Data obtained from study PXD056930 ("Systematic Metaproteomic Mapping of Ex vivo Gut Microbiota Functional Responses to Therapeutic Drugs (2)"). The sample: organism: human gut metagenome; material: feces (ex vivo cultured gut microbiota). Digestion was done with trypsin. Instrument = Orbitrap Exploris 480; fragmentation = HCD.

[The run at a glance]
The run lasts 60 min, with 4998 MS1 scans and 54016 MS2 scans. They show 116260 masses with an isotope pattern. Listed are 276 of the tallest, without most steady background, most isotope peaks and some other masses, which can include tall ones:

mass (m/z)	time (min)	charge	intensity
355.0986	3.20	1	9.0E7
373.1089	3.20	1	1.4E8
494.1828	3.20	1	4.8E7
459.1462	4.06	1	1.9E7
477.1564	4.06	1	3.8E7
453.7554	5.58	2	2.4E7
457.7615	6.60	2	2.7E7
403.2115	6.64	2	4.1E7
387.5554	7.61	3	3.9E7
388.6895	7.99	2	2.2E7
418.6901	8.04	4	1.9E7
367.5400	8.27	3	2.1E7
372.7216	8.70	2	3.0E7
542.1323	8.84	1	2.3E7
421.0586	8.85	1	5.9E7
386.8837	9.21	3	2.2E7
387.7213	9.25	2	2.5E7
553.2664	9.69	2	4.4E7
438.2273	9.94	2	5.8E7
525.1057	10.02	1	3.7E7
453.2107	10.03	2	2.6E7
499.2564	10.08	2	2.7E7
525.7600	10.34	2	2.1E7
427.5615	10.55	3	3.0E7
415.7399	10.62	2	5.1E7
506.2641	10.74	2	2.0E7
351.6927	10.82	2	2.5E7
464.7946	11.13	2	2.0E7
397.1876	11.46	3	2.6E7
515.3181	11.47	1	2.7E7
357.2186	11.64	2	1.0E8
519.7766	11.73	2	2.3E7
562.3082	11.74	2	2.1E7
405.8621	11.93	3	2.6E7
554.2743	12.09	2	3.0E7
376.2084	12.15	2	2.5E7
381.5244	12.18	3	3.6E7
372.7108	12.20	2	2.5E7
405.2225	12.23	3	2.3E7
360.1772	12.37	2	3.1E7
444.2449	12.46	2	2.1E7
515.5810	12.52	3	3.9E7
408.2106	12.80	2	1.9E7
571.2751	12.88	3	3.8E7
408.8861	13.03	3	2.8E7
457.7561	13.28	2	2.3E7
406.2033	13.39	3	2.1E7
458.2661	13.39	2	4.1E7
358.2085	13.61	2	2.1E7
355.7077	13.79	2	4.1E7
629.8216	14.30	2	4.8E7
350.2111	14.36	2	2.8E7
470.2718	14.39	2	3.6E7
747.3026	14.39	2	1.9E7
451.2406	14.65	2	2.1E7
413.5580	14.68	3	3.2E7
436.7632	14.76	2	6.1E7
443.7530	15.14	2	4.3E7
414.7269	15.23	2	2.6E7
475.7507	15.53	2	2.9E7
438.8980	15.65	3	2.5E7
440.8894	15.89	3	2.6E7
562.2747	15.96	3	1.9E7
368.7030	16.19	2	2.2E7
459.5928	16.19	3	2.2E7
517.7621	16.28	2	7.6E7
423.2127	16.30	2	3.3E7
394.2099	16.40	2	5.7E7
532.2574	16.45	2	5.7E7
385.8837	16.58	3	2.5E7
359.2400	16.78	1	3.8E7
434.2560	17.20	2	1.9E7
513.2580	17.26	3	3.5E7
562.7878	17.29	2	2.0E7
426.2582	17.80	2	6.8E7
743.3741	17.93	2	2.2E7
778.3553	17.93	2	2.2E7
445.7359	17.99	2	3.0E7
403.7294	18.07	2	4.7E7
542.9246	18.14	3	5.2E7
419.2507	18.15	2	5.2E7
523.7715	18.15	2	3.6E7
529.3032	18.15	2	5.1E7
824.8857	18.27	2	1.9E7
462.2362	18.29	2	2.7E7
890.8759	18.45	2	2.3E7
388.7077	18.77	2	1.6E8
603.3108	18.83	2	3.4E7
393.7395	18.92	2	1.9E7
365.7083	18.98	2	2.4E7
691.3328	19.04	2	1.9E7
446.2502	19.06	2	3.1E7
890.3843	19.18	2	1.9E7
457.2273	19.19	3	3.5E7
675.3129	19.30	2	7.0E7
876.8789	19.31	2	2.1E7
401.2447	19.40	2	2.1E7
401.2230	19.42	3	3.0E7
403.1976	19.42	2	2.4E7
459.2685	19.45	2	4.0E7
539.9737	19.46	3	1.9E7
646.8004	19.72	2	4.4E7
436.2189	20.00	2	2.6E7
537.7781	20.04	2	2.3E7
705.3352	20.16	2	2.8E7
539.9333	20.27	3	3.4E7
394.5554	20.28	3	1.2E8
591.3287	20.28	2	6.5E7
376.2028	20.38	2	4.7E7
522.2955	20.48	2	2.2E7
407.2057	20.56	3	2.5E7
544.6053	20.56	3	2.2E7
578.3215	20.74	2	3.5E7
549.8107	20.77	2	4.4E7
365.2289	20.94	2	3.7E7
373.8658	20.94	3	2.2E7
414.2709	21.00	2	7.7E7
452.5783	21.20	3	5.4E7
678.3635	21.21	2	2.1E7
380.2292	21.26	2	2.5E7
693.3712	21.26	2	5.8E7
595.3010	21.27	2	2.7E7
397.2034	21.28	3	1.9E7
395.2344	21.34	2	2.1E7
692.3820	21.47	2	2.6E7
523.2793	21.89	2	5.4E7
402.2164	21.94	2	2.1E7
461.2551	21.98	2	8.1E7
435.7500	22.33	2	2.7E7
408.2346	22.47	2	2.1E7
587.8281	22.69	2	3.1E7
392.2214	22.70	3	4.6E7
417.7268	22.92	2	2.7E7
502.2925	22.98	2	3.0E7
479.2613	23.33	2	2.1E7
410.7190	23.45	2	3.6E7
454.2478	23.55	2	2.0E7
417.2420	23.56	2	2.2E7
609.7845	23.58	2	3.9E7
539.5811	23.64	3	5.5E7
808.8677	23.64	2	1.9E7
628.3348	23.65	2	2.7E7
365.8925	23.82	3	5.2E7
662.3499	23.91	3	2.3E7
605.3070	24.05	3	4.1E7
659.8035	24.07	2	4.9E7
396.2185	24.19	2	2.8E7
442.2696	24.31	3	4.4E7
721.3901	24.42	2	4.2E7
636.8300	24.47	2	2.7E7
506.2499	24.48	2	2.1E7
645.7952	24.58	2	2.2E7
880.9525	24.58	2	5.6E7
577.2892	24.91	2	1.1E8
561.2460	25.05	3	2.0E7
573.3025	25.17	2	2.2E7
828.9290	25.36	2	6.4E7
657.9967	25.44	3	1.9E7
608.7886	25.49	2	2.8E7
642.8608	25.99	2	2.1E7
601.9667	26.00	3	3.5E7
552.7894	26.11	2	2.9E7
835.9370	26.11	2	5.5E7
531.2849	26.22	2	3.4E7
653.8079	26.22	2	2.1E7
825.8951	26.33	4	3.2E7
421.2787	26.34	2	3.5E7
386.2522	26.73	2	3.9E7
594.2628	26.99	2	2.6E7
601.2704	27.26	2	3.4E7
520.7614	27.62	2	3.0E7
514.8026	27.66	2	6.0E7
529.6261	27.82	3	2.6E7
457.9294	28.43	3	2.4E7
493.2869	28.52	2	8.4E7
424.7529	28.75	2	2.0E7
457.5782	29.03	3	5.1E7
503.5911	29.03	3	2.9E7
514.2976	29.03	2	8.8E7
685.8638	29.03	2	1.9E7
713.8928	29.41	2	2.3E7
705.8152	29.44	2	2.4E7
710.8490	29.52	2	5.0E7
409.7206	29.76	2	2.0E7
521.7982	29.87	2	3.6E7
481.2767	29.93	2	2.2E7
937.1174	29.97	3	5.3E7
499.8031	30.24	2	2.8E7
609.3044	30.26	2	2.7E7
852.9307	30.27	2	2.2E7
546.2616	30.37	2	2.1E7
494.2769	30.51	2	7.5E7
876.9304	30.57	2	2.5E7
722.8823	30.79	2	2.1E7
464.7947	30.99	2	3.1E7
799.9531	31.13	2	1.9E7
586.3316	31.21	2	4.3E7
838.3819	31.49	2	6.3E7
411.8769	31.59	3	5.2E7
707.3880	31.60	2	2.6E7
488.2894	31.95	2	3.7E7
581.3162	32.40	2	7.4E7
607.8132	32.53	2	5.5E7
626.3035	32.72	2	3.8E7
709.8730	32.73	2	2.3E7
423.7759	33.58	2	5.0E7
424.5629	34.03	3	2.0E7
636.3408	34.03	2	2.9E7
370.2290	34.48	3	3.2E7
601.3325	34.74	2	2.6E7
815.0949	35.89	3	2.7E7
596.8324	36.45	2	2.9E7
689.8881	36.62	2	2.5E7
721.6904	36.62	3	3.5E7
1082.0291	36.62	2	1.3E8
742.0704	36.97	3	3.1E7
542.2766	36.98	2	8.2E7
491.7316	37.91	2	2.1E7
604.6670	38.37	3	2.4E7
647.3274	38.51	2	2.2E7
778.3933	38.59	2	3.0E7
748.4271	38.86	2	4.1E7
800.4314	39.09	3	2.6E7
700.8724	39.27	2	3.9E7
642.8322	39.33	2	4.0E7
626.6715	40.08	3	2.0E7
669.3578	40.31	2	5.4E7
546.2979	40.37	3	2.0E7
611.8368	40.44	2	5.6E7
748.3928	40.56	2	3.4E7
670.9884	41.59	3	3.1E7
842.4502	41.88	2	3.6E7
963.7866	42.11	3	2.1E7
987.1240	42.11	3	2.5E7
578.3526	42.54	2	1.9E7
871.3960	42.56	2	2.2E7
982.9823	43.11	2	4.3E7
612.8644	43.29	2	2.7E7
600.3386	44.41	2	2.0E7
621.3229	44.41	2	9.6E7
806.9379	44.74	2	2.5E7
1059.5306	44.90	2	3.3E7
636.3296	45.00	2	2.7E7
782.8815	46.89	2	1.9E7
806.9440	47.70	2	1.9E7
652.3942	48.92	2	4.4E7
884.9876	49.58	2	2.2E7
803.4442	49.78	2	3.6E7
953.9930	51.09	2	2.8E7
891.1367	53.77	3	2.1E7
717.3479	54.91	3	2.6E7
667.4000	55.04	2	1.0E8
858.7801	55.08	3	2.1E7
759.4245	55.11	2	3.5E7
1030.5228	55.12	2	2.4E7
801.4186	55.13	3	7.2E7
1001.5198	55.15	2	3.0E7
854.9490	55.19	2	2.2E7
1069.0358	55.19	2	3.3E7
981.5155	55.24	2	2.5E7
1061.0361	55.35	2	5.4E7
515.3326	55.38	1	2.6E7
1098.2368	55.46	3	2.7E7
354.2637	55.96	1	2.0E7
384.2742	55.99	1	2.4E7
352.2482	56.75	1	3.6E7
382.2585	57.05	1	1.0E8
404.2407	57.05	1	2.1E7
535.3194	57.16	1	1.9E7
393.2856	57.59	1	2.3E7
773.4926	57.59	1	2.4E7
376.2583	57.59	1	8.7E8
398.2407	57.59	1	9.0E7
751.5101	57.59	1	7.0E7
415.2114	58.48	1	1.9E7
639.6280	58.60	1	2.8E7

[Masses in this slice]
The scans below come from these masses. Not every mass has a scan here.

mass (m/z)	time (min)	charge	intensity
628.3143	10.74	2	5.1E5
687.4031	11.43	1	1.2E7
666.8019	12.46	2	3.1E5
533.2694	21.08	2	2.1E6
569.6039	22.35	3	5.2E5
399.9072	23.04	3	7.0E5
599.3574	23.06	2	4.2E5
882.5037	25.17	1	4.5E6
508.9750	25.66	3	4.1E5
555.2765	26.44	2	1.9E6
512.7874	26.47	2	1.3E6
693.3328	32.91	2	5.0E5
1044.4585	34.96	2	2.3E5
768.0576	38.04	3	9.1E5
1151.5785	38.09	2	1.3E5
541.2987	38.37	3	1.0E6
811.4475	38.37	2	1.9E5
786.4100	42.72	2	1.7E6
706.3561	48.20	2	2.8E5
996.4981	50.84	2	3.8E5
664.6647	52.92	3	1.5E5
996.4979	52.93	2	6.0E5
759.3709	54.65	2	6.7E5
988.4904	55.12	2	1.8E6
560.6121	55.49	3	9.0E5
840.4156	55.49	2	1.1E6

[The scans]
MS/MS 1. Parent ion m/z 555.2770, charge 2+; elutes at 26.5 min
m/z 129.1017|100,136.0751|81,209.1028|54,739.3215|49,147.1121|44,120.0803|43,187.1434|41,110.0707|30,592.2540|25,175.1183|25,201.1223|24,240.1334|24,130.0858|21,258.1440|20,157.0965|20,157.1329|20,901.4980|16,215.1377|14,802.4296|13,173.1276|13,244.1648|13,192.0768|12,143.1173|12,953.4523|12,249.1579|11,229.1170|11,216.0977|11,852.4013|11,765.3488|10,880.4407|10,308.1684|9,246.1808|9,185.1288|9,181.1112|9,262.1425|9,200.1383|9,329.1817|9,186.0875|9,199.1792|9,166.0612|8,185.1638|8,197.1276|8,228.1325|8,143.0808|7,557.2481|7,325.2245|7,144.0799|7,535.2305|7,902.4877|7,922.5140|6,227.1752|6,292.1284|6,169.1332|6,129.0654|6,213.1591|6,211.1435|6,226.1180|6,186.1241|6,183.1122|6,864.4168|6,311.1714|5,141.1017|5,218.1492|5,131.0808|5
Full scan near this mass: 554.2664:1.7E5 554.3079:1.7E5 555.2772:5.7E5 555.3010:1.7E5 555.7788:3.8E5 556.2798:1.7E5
What it could be:
  GVTIFGGSEDK	high, 99%
Peaks accounted for: 120.08 (immonium F) | 129.10 (a2) | 130.09 (y1-NH3) | 147.11 (y1) | 157.10 (b2) | 240.13 (b3-H2O) | 258.14 (b3) | 535.23 (y5) | 592.25 (y6) | 739.32 (y7) | 852.40 (y8) | 953.45 (y9)

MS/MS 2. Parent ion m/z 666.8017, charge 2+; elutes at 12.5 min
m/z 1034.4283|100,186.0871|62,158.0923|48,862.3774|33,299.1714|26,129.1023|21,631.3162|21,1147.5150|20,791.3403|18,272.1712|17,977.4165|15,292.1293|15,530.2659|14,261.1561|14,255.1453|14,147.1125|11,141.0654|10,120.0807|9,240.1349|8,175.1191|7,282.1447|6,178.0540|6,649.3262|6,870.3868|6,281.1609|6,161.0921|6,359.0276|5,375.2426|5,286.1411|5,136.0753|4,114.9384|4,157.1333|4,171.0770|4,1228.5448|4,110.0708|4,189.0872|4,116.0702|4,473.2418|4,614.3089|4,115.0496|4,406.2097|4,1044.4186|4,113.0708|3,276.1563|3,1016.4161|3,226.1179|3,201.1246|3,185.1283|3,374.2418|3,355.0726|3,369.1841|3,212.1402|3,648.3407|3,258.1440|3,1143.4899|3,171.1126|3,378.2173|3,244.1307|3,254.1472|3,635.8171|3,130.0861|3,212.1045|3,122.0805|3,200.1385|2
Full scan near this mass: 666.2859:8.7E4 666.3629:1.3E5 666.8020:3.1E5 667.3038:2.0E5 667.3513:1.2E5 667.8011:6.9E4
What it could be:
  NAIGDAC(cam)TGSNPR	high, 99%
Peaks accounted for: 157.13 (internal AI-CO) | 158.09 (a2) | 171.11 (internal IG) | 175.12 (y1) | 185.13 (internal AI) | 186.09 (b2) | 212.10 (internal NP) | 255.15 (y2-NH3) | 272.17 (y2) | 281.16 (b3-H2O) | 282.14 (b3-NH3) | 286.14 (internal IGD) | 299.17 (b3) | 369.18 (y3-NH3) | 473.24 (y4) | 530.27 (y5) | 631.32 (y6) | 791.34 (y7) | 862.38 (y8) | 977.42 (y9) | 1016.42 (y10-H2O) | 1034.43 (y10) | 1044.42 (b11-NH3) | 1147.52 (y11)

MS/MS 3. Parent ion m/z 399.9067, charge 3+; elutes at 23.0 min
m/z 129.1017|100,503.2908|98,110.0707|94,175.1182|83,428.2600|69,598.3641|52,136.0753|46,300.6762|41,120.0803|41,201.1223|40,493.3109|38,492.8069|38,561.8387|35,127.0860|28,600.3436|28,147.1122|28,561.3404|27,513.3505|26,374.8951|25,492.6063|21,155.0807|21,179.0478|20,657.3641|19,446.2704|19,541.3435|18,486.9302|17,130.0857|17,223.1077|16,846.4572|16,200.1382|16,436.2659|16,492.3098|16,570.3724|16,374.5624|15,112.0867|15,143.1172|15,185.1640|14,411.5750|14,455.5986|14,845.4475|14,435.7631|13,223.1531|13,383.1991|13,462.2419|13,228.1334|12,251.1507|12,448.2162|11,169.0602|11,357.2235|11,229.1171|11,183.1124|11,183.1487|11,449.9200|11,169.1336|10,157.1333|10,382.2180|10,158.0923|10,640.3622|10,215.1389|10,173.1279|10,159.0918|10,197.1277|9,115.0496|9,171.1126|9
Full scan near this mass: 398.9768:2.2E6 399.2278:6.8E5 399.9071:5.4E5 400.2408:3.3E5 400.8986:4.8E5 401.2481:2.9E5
What it could be:
  RISALGPGGLTR	high, 99%
Peaks accounted for: 112.09 (immonium R-NH3) | 127.09 (b2-NH3^2) | 158.09 (y1-NH3) | 175.12 (y1) | 228.13 (internal GGL) | 300.68 (y6^2) | 357.22 (b3) | 428.26 (b4) | 446.27 (y4) | 503.29 (y5) | 513.35 (a5) | 541.34 (b5) | 570.37 (a6) | 598.36 (b6) | 600.34 (y6) | 657.36 (y7)

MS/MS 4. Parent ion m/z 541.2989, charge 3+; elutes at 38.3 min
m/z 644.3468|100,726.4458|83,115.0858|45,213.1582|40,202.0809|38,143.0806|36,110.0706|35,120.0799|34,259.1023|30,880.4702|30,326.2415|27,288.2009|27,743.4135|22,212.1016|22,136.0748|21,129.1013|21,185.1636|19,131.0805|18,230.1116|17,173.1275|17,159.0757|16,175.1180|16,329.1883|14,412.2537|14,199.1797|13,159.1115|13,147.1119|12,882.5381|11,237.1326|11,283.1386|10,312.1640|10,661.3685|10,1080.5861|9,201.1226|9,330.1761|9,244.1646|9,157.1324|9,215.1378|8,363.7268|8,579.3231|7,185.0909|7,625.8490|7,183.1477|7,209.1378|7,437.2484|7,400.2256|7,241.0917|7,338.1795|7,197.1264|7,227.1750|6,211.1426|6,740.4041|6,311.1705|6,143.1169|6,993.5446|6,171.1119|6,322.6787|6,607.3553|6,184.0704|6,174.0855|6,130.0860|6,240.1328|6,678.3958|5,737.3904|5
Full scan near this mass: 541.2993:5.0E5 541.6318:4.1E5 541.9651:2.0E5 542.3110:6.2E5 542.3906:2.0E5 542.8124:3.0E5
What it could be:
  AASAAGLSIHVPFAPGR	high, 99%
Peaks accounted for: 110.07 (immonium H) | 115.09 (a2) | 120.08 (immonium F) | 131.08 (internal AS-CO) | 143.08 (b2) | 143.12 (internal GL-CO) | 159.08 (internal AS) | 171.11 (internal GL) | 173.13 (internal LS-CO) | 175.12 (y1) | 197.13 (internal VP) | 201.12 (internal LS) | 209.14 (internal HV-CO) | 212.10 (b3-H2O) | 230.11 (b3) | 237.13 (internal HV) | 283.14 (b4-H2O) | 312.16 (y3-NH3) | 322.68 (y6^2) | 329.19 (y3) | 338.18 (internal SIH) | 400.23 (y4) | 437.25 (internal SIHV) | 625.85 (y12^2) | 644.35 (y6) | 661.37 (y13^2) | 740.40 (y15^2) | 743.41 (y7) | 880.47 (y8) | 993.54 (y9) | 1080.59 (y10)

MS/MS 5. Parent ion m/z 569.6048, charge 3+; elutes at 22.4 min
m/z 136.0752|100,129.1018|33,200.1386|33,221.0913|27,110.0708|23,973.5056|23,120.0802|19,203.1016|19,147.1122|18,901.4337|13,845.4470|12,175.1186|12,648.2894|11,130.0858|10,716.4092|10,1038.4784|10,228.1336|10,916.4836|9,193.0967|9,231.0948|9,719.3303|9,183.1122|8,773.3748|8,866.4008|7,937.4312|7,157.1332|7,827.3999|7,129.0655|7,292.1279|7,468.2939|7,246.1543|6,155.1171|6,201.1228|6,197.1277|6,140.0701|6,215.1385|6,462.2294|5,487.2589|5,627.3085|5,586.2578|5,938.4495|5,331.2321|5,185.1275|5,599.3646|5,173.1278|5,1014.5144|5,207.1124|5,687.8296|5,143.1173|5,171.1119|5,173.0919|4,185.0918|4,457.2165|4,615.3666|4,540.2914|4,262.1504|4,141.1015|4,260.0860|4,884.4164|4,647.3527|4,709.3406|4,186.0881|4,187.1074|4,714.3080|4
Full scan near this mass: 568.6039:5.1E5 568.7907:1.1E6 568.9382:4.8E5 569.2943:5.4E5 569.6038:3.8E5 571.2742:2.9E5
What it could be:
  TEANLHTAFAGESEAR selected as M+3	medium, 75%
  TEAN(deam)LHTAFAGESEAR selected as M+2	very low, 20%
The extra dalton could be deamidation or an isotope peak.
Fragments explained for the first candidate: 110.07 (immonium H) | 120.08 (immonium F) | 175.12 (y1) | 203.10 (a2) | 231.09 (b2) | 246.15 (y2) | 457.22 (internal HTAF) | 462.23 (y4) | 648.29 (y6) | 719.33 (y7) | 866.40 (y8) | 937.43 (y9) | 1038.48 (y10)

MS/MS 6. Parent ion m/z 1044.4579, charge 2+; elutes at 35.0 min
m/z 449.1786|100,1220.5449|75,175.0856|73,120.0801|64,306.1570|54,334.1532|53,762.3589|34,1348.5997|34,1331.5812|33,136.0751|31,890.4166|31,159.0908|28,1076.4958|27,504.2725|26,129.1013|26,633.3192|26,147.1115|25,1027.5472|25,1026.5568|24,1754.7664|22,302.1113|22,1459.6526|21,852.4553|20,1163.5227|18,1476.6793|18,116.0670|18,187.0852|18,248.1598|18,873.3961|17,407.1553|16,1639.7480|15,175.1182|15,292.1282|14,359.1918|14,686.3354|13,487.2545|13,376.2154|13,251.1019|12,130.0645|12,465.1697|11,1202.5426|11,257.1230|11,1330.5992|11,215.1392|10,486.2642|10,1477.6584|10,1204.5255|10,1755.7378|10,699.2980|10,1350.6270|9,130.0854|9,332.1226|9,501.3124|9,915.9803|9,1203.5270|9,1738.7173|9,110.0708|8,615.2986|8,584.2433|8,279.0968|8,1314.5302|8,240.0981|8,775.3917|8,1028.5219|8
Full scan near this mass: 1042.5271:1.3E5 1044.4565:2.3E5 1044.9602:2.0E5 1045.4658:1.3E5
What it could be:
  FWDYQQGSWQEEQQTK	high, 99%
Peaks accounted for: 120.08 (immonium F) | 129.10 (y1-H2O) | 130.09 (y1-NH3) | 136.08 (immonium Y) | 147.11 (y1) | 159.09 (immonium W) | 248.16 (y2) | 251.10 (internal DY-CO) | 257.12 (internal QQ) | 279.10 (internal DY) | 292.13 (internal YQ) | 302.11 (internal WD) | 306.16 (a2) | 334.15 (b2) | 359.19 (y3-NH3) | 376.22 (y3) | 407.16 (internal DYQ) | 449.18 (b3) | 486.26 (y4-H2O) | 487.25 (y4-NH3) | 504.27 (y4) | 615.30 (y5-H2O) | 633.32 (y5) | 762.36 (y6) | 873.40 (y7-NH3) | 890.42 (y7) | 1076.50 (y8) | 1163.52 (y9) | 1202.54 (y10-H2O) | 1203.53 (y10-NH3) | 1204.53 (y10-NH3+i) | 1220.54 (y10) | 1330.60 (y11-H2O) | 1331.58 (y11-NH3) | 1348.60 (y11) | 1459.65 (y12-NH3) | 1476.68 (y12) | 1639.75 (y13) | 1754.77 (y14)

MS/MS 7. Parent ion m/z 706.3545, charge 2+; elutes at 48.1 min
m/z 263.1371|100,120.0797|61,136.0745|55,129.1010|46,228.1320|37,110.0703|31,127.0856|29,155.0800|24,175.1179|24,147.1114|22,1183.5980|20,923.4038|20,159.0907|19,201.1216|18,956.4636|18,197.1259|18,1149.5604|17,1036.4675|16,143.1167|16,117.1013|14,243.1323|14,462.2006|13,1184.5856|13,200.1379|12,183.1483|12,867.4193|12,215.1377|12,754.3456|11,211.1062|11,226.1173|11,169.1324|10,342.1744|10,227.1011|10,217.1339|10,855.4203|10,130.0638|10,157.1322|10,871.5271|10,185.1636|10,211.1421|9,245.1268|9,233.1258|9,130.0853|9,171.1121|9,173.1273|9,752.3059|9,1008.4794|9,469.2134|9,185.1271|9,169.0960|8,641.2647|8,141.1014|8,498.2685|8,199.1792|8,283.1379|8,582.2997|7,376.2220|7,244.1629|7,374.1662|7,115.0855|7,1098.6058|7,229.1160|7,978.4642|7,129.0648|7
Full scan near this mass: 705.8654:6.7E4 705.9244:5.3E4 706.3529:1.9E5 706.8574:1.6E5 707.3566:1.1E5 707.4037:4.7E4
What it could be:
  GPQGEVSMHILPF	high, 99%
Peaks accounted for: 110.07 (immonium H) | 120.08 (immonium F) | 127.09 (a2) | 155.08 (b2) | 245.13 (y2-H2O) | 263.14 (y2) | 283.14 (b3) | 376.22 (y3) | 462.20 (b9^2) | 923.40 (b9) | 1008.48 (a10) | 1036.47 (b10) | 1149.56 (b11)

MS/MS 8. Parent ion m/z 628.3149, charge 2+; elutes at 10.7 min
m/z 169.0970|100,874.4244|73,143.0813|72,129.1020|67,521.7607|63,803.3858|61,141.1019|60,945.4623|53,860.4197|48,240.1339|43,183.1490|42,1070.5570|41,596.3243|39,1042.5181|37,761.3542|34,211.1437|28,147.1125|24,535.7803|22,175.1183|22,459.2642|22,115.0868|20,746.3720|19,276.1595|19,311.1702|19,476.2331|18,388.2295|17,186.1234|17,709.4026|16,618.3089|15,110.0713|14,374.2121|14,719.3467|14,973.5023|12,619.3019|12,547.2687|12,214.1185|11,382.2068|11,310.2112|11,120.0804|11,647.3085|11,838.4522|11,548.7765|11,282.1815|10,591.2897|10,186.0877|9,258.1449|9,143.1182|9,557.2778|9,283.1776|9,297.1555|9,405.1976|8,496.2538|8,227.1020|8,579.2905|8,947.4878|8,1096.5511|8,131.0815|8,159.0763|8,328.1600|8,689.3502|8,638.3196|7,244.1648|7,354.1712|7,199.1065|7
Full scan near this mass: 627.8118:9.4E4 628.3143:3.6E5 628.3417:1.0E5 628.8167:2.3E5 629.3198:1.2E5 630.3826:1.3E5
What it could be:
  AAAPAAGGAAAAEEK	high, 99%
Peaks accounted for: 115.09 (a2) | 129.10 (y1-H2O) | 141.10 (internal AP-CO) | 143.08 (b2) | 147.11 (y1) | 169.10 (internal AP) | 186.09 (internal AGG) | 186.12 (a3) | 214.12 (b3) | 240.13 (internal AAP) | 258.14 (y2-H2O) | 276.16 (y2) | 283.18 (a4) | 297.16 (internal PAAG) | 311.17 (b4) | 382.21 (b5) | 405.20 (y3) | 476.23 (y4) | 521.76 (y12^2) | 547.27 (y5) | 557.28 (y13^2) | 618.31 (y6) | 619.30 (parent-H2O^2) | 638.32 (b9) | 689.35 (y7) | 746.37 (y8) | 803.39 (y9) | 874.42 (y10) | 945.46 (y11) | 1042.52 (y12)

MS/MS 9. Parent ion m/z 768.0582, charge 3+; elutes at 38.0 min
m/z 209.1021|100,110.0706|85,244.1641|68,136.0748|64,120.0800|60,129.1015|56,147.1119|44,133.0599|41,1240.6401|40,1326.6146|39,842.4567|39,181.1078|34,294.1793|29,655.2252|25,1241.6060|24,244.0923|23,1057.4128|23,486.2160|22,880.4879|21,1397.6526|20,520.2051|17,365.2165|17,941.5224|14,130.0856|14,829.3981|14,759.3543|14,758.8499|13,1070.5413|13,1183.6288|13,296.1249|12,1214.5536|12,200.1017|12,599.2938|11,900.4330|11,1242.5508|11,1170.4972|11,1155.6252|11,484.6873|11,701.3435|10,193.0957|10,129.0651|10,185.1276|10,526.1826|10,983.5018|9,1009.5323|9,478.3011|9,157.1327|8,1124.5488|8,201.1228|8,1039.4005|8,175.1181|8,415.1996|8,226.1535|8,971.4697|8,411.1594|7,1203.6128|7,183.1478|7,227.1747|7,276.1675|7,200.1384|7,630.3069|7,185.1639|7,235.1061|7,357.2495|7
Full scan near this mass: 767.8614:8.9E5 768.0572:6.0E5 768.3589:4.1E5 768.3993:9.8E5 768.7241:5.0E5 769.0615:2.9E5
What it could be:
  GTKVDEAQAAGADFVGGEELIPK	high, 99%
Peaks accounted for: 120.08 (immonium F) | 129.10 (y1-H2O) | 130.09 (y1-NH3) | 147.11 (y1) | 200.10 (internal AAG) | 226.15 (y2-H2O) | 244.09 (internal GAD) | 244.16 (y2) | 357.25 (y3) | 415.20 (b8^2) | 630.31 (b6) | 701.34 (b7) | 759.35 (b16^2) | 829.40 (b8) | 842.46 (y8) | 900.43 (b9) | 941.52 (y9) | 971.47 (b10) | 1203.61 (y11) | 1214.55 (b13)
Probably mixed in: HASDDEPFSALAFK/2 at m/z 767.86, with 209.10 (b2) | 294.18 (y2) | 365.22 (y3) | 411.16 (b4) | 478.30 (y4) | 526.18 (b5) | 655.23 (b6) | 880.49 (y8) | 1009.53 (y9) | 1057.41 (b10) | 1124.55 (y10) | 1170.50 (b11) | 1326.61 (y12) | 1397.65 (y13)

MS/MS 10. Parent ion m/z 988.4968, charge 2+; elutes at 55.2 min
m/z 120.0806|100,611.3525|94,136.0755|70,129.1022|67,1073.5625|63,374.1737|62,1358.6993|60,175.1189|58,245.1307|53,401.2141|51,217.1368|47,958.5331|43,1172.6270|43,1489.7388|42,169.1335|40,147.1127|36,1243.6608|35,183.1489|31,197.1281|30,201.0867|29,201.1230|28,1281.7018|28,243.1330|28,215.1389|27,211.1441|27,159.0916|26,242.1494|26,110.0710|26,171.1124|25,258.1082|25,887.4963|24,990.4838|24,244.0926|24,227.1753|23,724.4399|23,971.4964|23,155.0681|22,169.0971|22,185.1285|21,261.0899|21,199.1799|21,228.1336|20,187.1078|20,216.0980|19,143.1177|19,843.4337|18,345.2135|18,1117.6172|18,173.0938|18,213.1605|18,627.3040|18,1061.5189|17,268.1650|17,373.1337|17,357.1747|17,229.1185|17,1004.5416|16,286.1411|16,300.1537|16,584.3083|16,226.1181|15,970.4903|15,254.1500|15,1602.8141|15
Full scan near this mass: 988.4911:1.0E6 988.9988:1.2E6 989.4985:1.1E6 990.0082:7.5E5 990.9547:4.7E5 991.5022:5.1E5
What it could be:
  IMELMDAVDAYIPIPER	high, 99%
Peaks accounted for: 136.08 (immonium Y) | 175.12 (y1) | 217.14 (a2) | 245.13 (b2) | 286.14 (internal DAV) | 357.17 (internal AVDA) | 374.17 (b3) | 401.21 (y3) | 611.35 (y5) | 724.44 (y6) | 887.50 (y7) | 958.53 (y8) | 1073.56 (y9) | 1172.63 (y10) | 1243.66 (y11) | 1358.70 (y12) | 1489.74 (y13) | 1602.81 (y14)

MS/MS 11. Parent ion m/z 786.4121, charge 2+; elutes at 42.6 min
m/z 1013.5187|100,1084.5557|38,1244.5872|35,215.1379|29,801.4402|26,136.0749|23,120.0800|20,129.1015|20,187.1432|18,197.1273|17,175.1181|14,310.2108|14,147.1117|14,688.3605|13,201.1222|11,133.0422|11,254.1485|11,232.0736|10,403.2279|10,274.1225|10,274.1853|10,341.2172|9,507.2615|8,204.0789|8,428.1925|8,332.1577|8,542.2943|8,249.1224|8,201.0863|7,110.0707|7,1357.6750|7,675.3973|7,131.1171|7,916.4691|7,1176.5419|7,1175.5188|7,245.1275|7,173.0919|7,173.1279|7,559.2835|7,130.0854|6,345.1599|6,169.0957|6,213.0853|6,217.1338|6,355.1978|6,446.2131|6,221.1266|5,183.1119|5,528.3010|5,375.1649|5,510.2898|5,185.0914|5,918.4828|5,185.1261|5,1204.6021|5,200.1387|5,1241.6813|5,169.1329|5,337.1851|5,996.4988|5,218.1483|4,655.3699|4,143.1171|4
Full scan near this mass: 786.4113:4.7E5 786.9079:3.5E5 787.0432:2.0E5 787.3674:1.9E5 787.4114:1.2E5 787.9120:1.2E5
What it could be:
  LTIC(cam)APDLGLDEVR	high, 99%
Peaks accounted for: 133.04 (immonium C(cam)) | 169.10 (internal AP) | 175.12 (y1) | 185.09 (internal PD-CO) | 187.14 (a2) | 197.13 (b2-H2O) | 204.08 (internal C(cam)A-CO) | 213.09 (internal PD) | 215.14 (b2) | 232.07 (internal C(cam)A) | 274.12 (internal IC(cam)) | 274.19 (y2) | 310.21 (b3-H2O) | 345.16 (internal IC(cam)A) | 375.16 (internal TIC(cam)) | 403.23 (y3) | 507.26 (y9^2) | 559.28 (b5) | 688.36 (y6) | 801.44 (y7) | 916.47 (y8) | 996.50 (y9-NH3) | 1013.52 (y9) | 1084.56 (y10) | 1244.59 (y11) | 1357.68 (y12)

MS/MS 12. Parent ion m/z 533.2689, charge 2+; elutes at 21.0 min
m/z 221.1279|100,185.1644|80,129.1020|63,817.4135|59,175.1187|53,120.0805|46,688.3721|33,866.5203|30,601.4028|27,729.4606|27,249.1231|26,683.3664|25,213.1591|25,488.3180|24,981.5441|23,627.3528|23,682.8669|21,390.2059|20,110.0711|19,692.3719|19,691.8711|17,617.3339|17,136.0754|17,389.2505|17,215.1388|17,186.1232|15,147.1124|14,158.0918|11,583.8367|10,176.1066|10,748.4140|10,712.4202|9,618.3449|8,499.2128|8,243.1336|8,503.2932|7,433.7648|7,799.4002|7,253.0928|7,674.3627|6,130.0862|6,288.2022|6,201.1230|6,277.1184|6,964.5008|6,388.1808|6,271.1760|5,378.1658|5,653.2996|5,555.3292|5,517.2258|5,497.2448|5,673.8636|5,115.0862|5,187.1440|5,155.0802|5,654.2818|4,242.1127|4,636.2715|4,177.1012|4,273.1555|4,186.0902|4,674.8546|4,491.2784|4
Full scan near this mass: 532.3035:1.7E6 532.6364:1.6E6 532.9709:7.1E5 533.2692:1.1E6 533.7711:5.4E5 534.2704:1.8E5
What it could be:
  TFEANIGGTR	high, 99%
Peaks accounted for: 120.08 (immonium F) | 158.09 (y1-NH3) | 175.12 (y1) | 221.13 (a2) | 249.12 (b2) | 378.17 (b3) | 390.21 (y4) | 503.29 (y5) | 617.33 (y6) | 688.37 (y7) | 799.40 (y8-H2O) | 817.41 (y8)

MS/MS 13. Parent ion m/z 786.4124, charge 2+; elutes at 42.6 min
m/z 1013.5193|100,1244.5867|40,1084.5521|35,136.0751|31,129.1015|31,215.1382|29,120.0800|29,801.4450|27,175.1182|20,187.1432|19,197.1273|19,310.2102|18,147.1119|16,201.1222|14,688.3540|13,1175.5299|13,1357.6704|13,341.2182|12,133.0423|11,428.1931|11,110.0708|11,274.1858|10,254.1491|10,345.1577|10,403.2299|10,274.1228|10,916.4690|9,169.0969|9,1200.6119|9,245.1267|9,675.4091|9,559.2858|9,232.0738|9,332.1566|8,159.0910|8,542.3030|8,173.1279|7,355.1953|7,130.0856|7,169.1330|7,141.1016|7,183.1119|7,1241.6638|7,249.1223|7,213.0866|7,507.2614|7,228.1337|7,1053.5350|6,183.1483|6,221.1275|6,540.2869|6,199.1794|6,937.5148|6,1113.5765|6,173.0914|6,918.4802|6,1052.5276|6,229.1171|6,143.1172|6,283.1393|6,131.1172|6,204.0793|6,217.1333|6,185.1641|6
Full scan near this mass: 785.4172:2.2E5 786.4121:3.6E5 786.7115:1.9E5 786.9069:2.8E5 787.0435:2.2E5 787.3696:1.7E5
Same precursor as scan 11 and at about the same time. Recurring here: that scan's y6, y7, y8, y9, y9^2, y10, y11 and y12.
What it could be:
  LTIC(cam)APDLGLDEVR	high, 99%
Peaks accounted for: 133.04 (immonium C(cam)) | 141.10 (internal AP-CO) | 169.10 (internal AP) | 175.12 (y1) | 187.14 (a2) | 197.13 (b2-H2O) | 201.12 (internal DL-CO) | 204.08 (internal C(cam)A-CO) | 213.09 (internal PD) | 215.14 (b2) | 229.12 (internal DL) | 232.07 (internal C(cam)A) | 274.12 (internal IC(cam)) | 274.19 (y2) | 310.21 (b3-H2O) | 345.16 (internal IC(cam)A) | 403.23 (y3) | 507.26 (y9^2) | 559.29 (b5) | 688.35 (y6) | 801.45 (y7) | 916.47 (y8) | 1013.52 (y9) | 1084.55 (y10) | 1244.59 (y11) | 1357.67 (y12)

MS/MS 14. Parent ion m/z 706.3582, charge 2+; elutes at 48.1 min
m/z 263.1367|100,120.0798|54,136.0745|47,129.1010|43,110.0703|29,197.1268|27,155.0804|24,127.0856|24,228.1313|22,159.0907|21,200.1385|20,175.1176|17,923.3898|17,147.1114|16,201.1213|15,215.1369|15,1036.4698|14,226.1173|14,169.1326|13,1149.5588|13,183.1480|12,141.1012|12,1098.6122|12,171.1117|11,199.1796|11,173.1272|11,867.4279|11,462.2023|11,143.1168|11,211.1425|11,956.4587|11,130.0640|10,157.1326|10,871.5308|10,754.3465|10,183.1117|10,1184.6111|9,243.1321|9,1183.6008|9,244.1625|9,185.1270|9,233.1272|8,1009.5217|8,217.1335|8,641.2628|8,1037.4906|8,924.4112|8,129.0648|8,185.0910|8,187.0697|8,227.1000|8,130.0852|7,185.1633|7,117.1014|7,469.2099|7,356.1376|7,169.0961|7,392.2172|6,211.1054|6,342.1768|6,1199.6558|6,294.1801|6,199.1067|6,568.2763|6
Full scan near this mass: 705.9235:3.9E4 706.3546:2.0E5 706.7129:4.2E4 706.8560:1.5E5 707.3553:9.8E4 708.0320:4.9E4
The same precursor as scan 7 and at about the same time. The peaks in common include that scan's b2, b9, b9^2, b10, b11 and y2.
What it could be:
  GPQGEVSMHILPF	high, 98%
Peaks accounted for: 110.07 (immonium H) | 120.08 (immonium F) | 127.09 (a2) | 155.08 (b2) | 263.14 (y2) | 356.14 (internal SMH) | 462.20 (b9^2) | 469.21 (b5) | 568.28 (b6) | 923.39 (b9) | 1036.47 (b10) | 1149.56 (b11)

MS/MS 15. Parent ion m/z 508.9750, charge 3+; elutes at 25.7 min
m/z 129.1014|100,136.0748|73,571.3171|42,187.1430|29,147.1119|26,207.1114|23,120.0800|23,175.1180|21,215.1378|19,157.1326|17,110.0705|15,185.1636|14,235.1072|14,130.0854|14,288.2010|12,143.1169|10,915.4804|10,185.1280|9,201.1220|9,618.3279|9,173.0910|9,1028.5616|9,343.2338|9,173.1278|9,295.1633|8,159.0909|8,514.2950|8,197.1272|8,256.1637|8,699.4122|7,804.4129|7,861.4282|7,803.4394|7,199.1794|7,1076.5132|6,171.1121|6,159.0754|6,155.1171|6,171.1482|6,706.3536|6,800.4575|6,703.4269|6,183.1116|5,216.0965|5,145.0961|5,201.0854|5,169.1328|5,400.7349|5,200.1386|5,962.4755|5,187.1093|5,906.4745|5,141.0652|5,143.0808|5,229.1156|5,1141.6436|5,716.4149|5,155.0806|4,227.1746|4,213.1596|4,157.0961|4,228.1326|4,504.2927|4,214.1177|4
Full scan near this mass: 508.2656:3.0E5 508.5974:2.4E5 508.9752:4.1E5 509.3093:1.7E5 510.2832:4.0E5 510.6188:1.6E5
What it could be:
  KAAILLDTKGPEIR	high, 99%
Peaks accounted for: 175.12 (y1) | 183.11 (b2-NH3) | 200.14 (b2) | 288.20 (y2) | 400.73 (y7^2) | 514.30 (y4) | 571.32 (y5) | 699.41 (y6) | 800.46 (y7) | 915.48 (y8) | 1028.56 (y9) | 1141.64 (y10)

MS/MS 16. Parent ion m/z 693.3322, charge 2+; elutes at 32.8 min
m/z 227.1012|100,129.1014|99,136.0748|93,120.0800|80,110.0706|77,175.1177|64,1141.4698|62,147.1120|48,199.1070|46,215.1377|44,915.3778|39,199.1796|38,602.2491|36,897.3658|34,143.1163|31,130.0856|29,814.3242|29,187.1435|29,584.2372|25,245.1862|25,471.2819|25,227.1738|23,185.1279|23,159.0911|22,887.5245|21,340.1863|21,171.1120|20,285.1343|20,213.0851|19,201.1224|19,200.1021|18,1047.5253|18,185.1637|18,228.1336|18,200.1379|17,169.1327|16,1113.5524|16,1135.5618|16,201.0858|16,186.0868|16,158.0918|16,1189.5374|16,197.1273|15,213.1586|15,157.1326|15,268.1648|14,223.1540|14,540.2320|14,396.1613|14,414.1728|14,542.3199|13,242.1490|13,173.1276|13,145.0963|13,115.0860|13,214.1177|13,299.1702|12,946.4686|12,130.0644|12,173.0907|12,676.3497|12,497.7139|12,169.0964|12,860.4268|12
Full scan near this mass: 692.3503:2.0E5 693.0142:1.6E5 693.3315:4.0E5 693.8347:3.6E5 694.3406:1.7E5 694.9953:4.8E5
What it could be:
  HFESTPDTPEII	high, 99%
Peaks accounted for: 110.07 (immonium H) | 120.08 (immonium F) | 227.17 (y2-H2O) | 245.19 (y2) | 285.13 (b2) | 340.19 (internal PEI) | 396.16 (b3-H2O) | 414.17 (b3) | 471.28 (y4) | 497.71 (b9-H2O^2) | 584.24 (b5-H2O) | 602.25 (b5) | 814.32 (b7) | 897.37 (b8-H2O) | 915.38 (b8) | 1141.47 (b10)

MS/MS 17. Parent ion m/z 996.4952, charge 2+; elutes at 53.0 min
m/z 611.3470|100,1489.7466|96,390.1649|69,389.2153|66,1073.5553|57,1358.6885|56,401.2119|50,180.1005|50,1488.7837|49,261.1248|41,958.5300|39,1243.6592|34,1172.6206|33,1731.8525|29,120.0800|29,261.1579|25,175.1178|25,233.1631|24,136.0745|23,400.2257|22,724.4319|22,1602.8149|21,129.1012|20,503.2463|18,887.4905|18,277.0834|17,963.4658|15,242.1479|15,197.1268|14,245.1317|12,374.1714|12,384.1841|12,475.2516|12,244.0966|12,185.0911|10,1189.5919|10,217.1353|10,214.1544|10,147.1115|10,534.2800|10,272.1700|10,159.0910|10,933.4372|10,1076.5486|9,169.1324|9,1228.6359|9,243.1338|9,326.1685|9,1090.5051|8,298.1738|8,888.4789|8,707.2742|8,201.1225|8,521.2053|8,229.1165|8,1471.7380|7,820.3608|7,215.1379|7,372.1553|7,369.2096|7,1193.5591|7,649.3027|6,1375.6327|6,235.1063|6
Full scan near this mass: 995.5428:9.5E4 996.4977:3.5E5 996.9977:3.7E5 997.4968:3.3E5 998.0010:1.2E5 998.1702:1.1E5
Relative to scan 10, this peptide measures about 16.00 Da heavier. Recurring here: scan 10's y6, y7, y8, y9, y10, y11, y12 and y14. Moved by the same mass: that scan's b2 to 261.12, b3 to 390.16.
What it could be:
  IM(ox)ELMDAVDAYIPIPER	high, 99%
Peaks accounted for: 136.07 (immonium Y) | 175.12 (y1) | 197.13 (b2-CH4SO) | 215.14 (internal EL-CO) | 217.14 (internal LM-CO) | 235.11 (internal AY) | 243.13 (internal EL) | 245.13 (internal LM) | 261.12 (b2) | 277.08 (internal M(ox)E) | 326.17 (b3-CH4SO) | 372.16 (b3-H2O) | 374.17 (internal ELM) | 384.18 (y3-NH3) | 390.16 (b3) | 401.21 (y3) | 475.25 (a4) | 503.25 (b4) | 521.21 (internal M(ox)ELM) | 611.35 (y5) | 724.43 (y6) | 820.36 (b7) | 887.49 (y7) | 958.53 (y8) | 1073.56 (y9) | 1172.62 (y10) | 1243.66 (y11) | 1358.69 (y12) | 1602.81 (y14) | 1731.85 (y15)

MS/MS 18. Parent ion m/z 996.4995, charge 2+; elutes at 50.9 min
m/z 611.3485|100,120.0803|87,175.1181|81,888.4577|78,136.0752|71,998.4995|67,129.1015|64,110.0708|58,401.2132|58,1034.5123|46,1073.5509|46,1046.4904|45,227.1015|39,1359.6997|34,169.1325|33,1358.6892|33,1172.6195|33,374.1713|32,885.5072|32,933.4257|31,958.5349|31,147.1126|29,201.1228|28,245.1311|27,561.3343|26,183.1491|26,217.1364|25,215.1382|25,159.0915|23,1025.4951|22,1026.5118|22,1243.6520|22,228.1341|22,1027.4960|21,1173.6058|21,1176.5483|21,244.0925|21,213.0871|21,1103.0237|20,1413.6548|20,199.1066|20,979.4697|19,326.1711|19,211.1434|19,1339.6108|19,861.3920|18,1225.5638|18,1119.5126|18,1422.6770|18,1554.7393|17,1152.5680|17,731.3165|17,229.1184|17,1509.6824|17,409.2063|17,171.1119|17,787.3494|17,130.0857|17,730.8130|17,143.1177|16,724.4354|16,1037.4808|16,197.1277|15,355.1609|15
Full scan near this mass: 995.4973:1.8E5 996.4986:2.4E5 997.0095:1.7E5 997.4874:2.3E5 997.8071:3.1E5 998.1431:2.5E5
The same precursor as scan 17, but 2 min earlier. A modification may sit on another residue here, which would move the fragments between the two sites. Shared peaks include scan 17's y3, y5, y6, y8, y9, y10, y11 and y12.
What it could be:
  IMELM(ox)DAVDAYIPIPER	high, 99%
Peaks accounted for: 136.08 (immonium Y) | 175.12 (y1) | 217.14 (a2) | 245.13 (b2) | 374.17 (b3) | 401.21 (y3) | 611.35 (y5) | 724.44 (y6) | 731.32 (b6-H2O) | 958.53 (y8) | 1073.55 (y9) | 1172.62 (y10) | 1243.65 (y11) | 1358.69 (y12) | 1359.70 (y12+i)

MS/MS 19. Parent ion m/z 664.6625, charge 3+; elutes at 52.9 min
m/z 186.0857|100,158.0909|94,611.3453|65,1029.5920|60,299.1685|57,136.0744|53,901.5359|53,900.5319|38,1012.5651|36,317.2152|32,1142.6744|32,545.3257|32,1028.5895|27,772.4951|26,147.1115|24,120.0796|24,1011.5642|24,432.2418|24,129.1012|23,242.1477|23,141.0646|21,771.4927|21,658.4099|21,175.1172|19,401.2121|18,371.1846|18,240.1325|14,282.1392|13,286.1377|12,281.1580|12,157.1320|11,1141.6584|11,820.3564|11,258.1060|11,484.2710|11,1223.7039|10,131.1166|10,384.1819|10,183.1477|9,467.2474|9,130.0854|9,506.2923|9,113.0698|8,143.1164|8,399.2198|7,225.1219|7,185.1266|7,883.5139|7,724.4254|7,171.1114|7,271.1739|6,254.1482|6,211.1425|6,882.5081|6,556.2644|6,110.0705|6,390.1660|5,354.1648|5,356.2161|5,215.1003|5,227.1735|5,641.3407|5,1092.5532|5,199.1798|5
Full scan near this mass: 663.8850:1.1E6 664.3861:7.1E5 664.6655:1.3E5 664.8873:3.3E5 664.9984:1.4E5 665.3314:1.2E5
The same neutral mass as scan 17, at another charge and at about the same time. Shared peaks include that scan's b3, b7, y1, y3, y5 and y6.
What it could be:
  IM(ox)ELMDAVDAYIPIPER	fairly high, 85%
  IMELM(ox)DAVDAYIPIPER	very low, 5%
The peaks do not settle the modification site.
Fragments explained for the first candidate: 136.07 (immonium Y) | 158.09 (y1-NH3) | 175.12 (y1) | 286.14 (internal DAV) | 384.18 (y3-NH3) | 390.17 (b3) | 401.21 (y3) | 611.35 (y5) | 724.43 (y6) | 820.36 (b7)
Probably mixed in: NALQELIIDGIK/2 at m/z 663.89, with 147.11 (y1) | 186.09 (b2) | 299.17 (b3) | 317.22 (y3) | 432.24 (y4) | 545.33 (y5) | 556.26 (b5) | 658.41 (y6) | 771.49 (y7) | 900.53 (y8) | 1028.59 (y9)

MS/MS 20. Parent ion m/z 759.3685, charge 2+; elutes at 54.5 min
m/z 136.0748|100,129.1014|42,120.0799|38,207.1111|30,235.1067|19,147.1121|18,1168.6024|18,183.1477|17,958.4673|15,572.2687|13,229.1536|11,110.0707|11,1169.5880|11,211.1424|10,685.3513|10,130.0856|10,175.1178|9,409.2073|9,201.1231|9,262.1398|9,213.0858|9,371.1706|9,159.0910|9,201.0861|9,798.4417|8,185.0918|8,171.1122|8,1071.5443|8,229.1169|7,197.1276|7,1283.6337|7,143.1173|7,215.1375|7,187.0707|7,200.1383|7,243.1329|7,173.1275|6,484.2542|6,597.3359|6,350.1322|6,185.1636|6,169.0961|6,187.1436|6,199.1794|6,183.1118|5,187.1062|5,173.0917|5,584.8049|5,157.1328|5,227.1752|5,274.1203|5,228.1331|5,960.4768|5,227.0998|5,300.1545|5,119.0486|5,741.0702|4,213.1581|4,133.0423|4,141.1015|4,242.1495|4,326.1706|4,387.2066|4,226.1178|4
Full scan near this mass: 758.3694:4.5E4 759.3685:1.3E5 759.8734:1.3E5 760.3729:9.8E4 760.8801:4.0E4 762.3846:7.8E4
What it could be:
  YADPLC(cam)LLYFDK	high, 99%
Peaks accounted for: 120.08 (immonium F) | 129.10 (y1-H2O) | 130.09 (y1-NH3) | 133.04 (immonium C(cam)) | 136.07 (immonium Y) | 147.11 (y1) | 183.15 (internal PL-CO) | 185.09 (internal DP-CO) | 187.07 (internal AD) | 199.18 (internal LL-CO) | 207.11 (a2) | 211.14 (internal PL) | 213.09 (internal DP) | 227.18 (internal LL) | 235.11 (b2) | 262.14 (y2) | 274.12 (internal LC(cam)) | 326.17 (internal DPL) | 350.13 (b3) | 371.17 (internal PLC(cam)) | 387.21 (internal LC(cam)L) | 409.21 (y3) | 484.25 (internal PLC(cam)L) | 572.27 (y4) | 584.80 (y9^2) | 597.34 (internal PLC(cam)LL) | 685.35 (y5) | 798.44 (y6) | 958.47 (y7) | 1071.54 (y8) | 1168.60 (y9) | 1283.63 (y10)

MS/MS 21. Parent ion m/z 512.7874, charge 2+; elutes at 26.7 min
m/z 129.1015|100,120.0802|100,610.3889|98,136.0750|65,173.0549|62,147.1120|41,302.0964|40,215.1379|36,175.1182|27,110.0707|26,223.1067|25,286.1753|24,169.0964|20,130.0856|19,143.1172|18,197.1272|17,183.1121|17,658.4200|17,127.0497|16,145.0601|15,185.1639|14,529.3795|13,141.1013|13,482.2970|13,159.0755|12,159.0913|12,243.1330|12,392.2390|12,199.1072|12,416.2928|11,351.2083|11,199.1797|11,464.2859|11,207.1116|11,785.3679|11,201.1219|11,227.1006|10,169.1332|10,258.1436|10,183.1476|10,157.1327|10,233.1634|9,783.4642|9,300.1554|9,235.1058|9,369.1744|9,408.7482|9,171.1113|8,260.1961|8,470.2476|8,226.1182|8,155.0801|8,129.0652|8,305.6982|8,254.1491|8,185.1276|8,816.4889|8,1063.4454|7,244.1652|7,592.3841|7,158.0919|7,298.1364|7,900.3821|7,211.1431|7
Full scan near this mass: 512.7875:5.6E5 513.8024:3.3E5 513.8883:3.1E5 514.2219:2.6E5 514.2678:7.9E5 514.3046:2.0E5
What it could be:
  GDELPPGVLK	low, 50%
  GDELPPGVIK	low, 50%
The sequence fits with Ile and with Leu.
Fragments explained for the first candidate: 129.10 (y1-H2O) | 130.09 (y1-NH3) | 145.06 (a2) | 147.11 (y1) | 173.05 (b2) | 254.15 (internal PGV) | 260.20 (y2) | 302.10 (b3) | 305.70 (y6^2) | 464.29 (internal PPGVL) | 610.39 (y6)

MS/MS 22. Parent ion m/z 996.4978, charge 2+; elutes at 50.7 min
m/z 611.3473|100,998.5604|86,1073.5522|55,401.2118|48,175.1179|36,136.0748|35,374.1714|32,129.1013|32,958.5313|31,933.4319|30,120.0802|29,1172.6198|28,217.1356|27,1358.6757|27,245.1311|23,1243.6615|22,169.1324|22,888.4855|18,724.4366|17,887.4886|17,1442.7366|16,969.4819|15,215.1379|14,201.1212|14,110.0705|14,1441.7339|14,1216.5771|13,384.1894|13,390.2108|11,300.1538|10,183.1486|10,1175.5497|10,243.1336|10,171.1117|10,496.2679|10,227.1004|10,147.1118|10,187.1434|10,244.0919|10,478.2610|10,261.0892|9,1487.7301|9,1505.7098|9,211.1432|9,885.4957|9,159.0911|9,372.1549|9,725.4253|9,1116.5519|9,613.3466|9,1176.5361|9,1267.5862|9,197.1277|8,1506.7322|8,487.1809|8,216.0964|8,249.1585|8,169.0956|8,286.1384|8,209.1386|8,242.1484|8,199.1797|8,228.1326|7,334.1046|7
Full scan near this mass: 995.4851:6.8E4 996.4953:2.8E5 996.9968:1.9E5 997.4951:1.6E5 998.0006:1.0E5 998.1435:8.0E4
Same precursor as scan 18 and at about the same time. Shared peaks include that scan's y3, y5, y6, y8, y9, y10, y11 and y12.
What it could be:
  IMELM(ox)DAVDAYIPIPER	high, 99%
Peaks accounted for: 136.07 (immonium Y) | 171.11 (internal AV) | 175.12 (y1) | 183.15 (internal IP-CO) | 211.14 (internal IP) | 215.14 (internal EL-CO) | 217.14 (a2) | 227.10 (internal PE) | 243.13 (internal EL) | 245.13 (b2) | 261.09 (internal ME) | 286.14 (internal DAV) | 334.10 (internal M(ox)DA) | 374.17 (b3) | 384.19 (y3-NH3) | 401.21 (y3) | 611.35 (y5) | 724.44 (y6) | 887.49 (y7) | 888.49 (y7+i) | 958.53 (y8) | 1073.55 (y9) | 1172.62 (y10) | 1243.66 (y11) | 1358.68 (y12) | 1487.73 (y13-H2O) | 1505.71 (y13)

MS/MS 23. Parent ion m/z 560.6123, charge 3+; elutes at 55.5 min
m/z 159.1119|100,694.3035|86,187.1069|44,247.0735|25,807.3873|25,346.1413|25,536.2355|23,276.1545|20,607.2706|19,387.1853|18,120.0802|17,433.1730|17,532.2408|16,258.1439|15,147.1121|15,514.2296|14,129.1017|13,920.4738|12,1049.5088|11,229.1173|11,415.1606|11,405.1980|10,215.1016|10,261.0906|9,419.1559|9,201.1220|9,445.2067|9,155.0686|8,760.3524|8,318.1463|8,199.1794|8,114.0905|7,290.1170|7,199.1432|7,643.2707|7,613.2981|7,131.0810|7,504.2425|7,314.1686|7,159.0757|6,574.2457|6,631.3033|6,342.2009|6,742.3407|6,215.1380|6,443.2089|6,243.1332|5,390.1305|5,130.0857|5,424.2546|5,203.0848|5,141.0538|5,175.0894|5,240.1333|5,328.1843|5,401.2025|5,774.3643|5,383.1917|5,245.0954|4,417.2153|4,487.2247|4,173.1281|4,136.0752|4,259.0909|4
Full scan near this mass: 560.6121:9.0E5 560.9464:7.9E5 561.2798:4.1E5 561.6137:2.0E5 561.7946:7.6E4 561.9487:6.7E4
What it could be:
  SVMDVVELISAMEEK	high, 99%
Peaks accounted for: 129.10 (y1-H2O) | 130.09 (y1-NH3) | 131.08 (internal SA-CO) | 147.11 (y1) | 159.08 (internal SA) | 159.11 (a2) | 173.13 (internal IS-CO) | 175.09 (internal AM-CO) | 187.11 (b2) | 199.14 (internal VV) | 201.12 (internal IS) | 203.08 (internal AM) | 215.10 (internal DV) | 215.14 (internal EL-CO) | 229.12 (internal VE) | 243.13 (internal EL) | 247.07 (internal MD) | 258.14 (y2-H2O) | 259.09 (internal EE) | 261.09 (internal ME) | 276.15 (y2) | 290.12 (internal SAM) | 314.17 (internal DVV) | 318.15 (b3) | 328.18 (internal VVE) | 342.20 (internal VEL) | 346.14 (internal VMD) | 387.19 (y3-H2O) | 390.13 (internal MEE) | 405.20 (y3) | 415.16 (b4-H2O) | 419.16 (internal SAME) | 433.17 (b4) | 443.21 (internal DVVE) | 445.21 (internal VMDV) | 504.24 (a5) | 514.23 (b5-H2O) | 532.24 (b5) | 536.24 (y4) | 607.27 (y5) | 613.30 (b6-H2O) | 631.30 (b6) | 694.30 (y6) | 742.34 (b7-H2O) | 760.35 (b7) | 807.39 (y7) | 920.47 (y8) | 1049.51 (y9)

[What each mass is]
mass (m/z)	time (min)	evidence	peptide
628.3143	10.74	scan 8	AAAPAAGGAAAAEEK
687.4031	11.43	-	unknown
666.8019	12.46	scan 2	NAIGDAC(cam)TGSNPR
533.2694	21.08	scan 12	TFEANIGGTR
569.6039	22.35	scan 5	TEANLHTAFAGESEAR selected as M+3 (uncertain)
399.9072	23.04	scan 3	RISALGPGGLTR
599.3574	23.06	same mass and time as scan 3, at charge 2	RISALGPGGLTR
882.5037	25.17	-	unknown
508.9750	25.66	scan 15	KAAILLDTKGPEIR
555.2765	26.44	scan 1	GVTIFGGSEDK
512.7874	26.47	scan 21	GDELPPGVLK (I or L uncertain)
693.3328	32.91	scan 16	HFESTPDTPEII
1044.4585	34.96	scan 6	FWDYQQGSWQEEQQTK
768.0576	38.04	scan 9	GTKVDEAQAAGADFVGGEELIPK
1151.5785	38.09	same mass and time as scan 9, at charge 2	GTKVDEAQAAGADFVGGEELIPK
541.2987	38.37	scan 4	AASAAGLSIHVPFAPGR
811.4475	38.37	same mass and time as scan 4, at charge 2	AASAAGLSIHVPFAPGR
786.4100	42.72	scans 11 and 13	LTIC(cam)APDLGLDEVR
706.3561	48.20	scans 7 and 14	GPQGEVSMHILPF
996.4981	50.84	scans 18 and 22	IMELM(ox)DAVDAYIPIPER
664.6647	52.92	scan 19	IM(ox)ELMDAVDAYIPIPER (site uncertain)
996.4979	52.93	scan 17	IM(ox)ELMDAVDAYIPIPER
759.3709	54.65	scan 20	YADPLC(cam)LLYFDK
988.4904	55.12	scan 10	IMELMDAVDAYIPIPER
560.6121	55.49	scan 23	SVMDVVELISAMEEK
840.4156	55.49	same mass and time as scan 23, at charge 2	SVMDVVELISAMEEK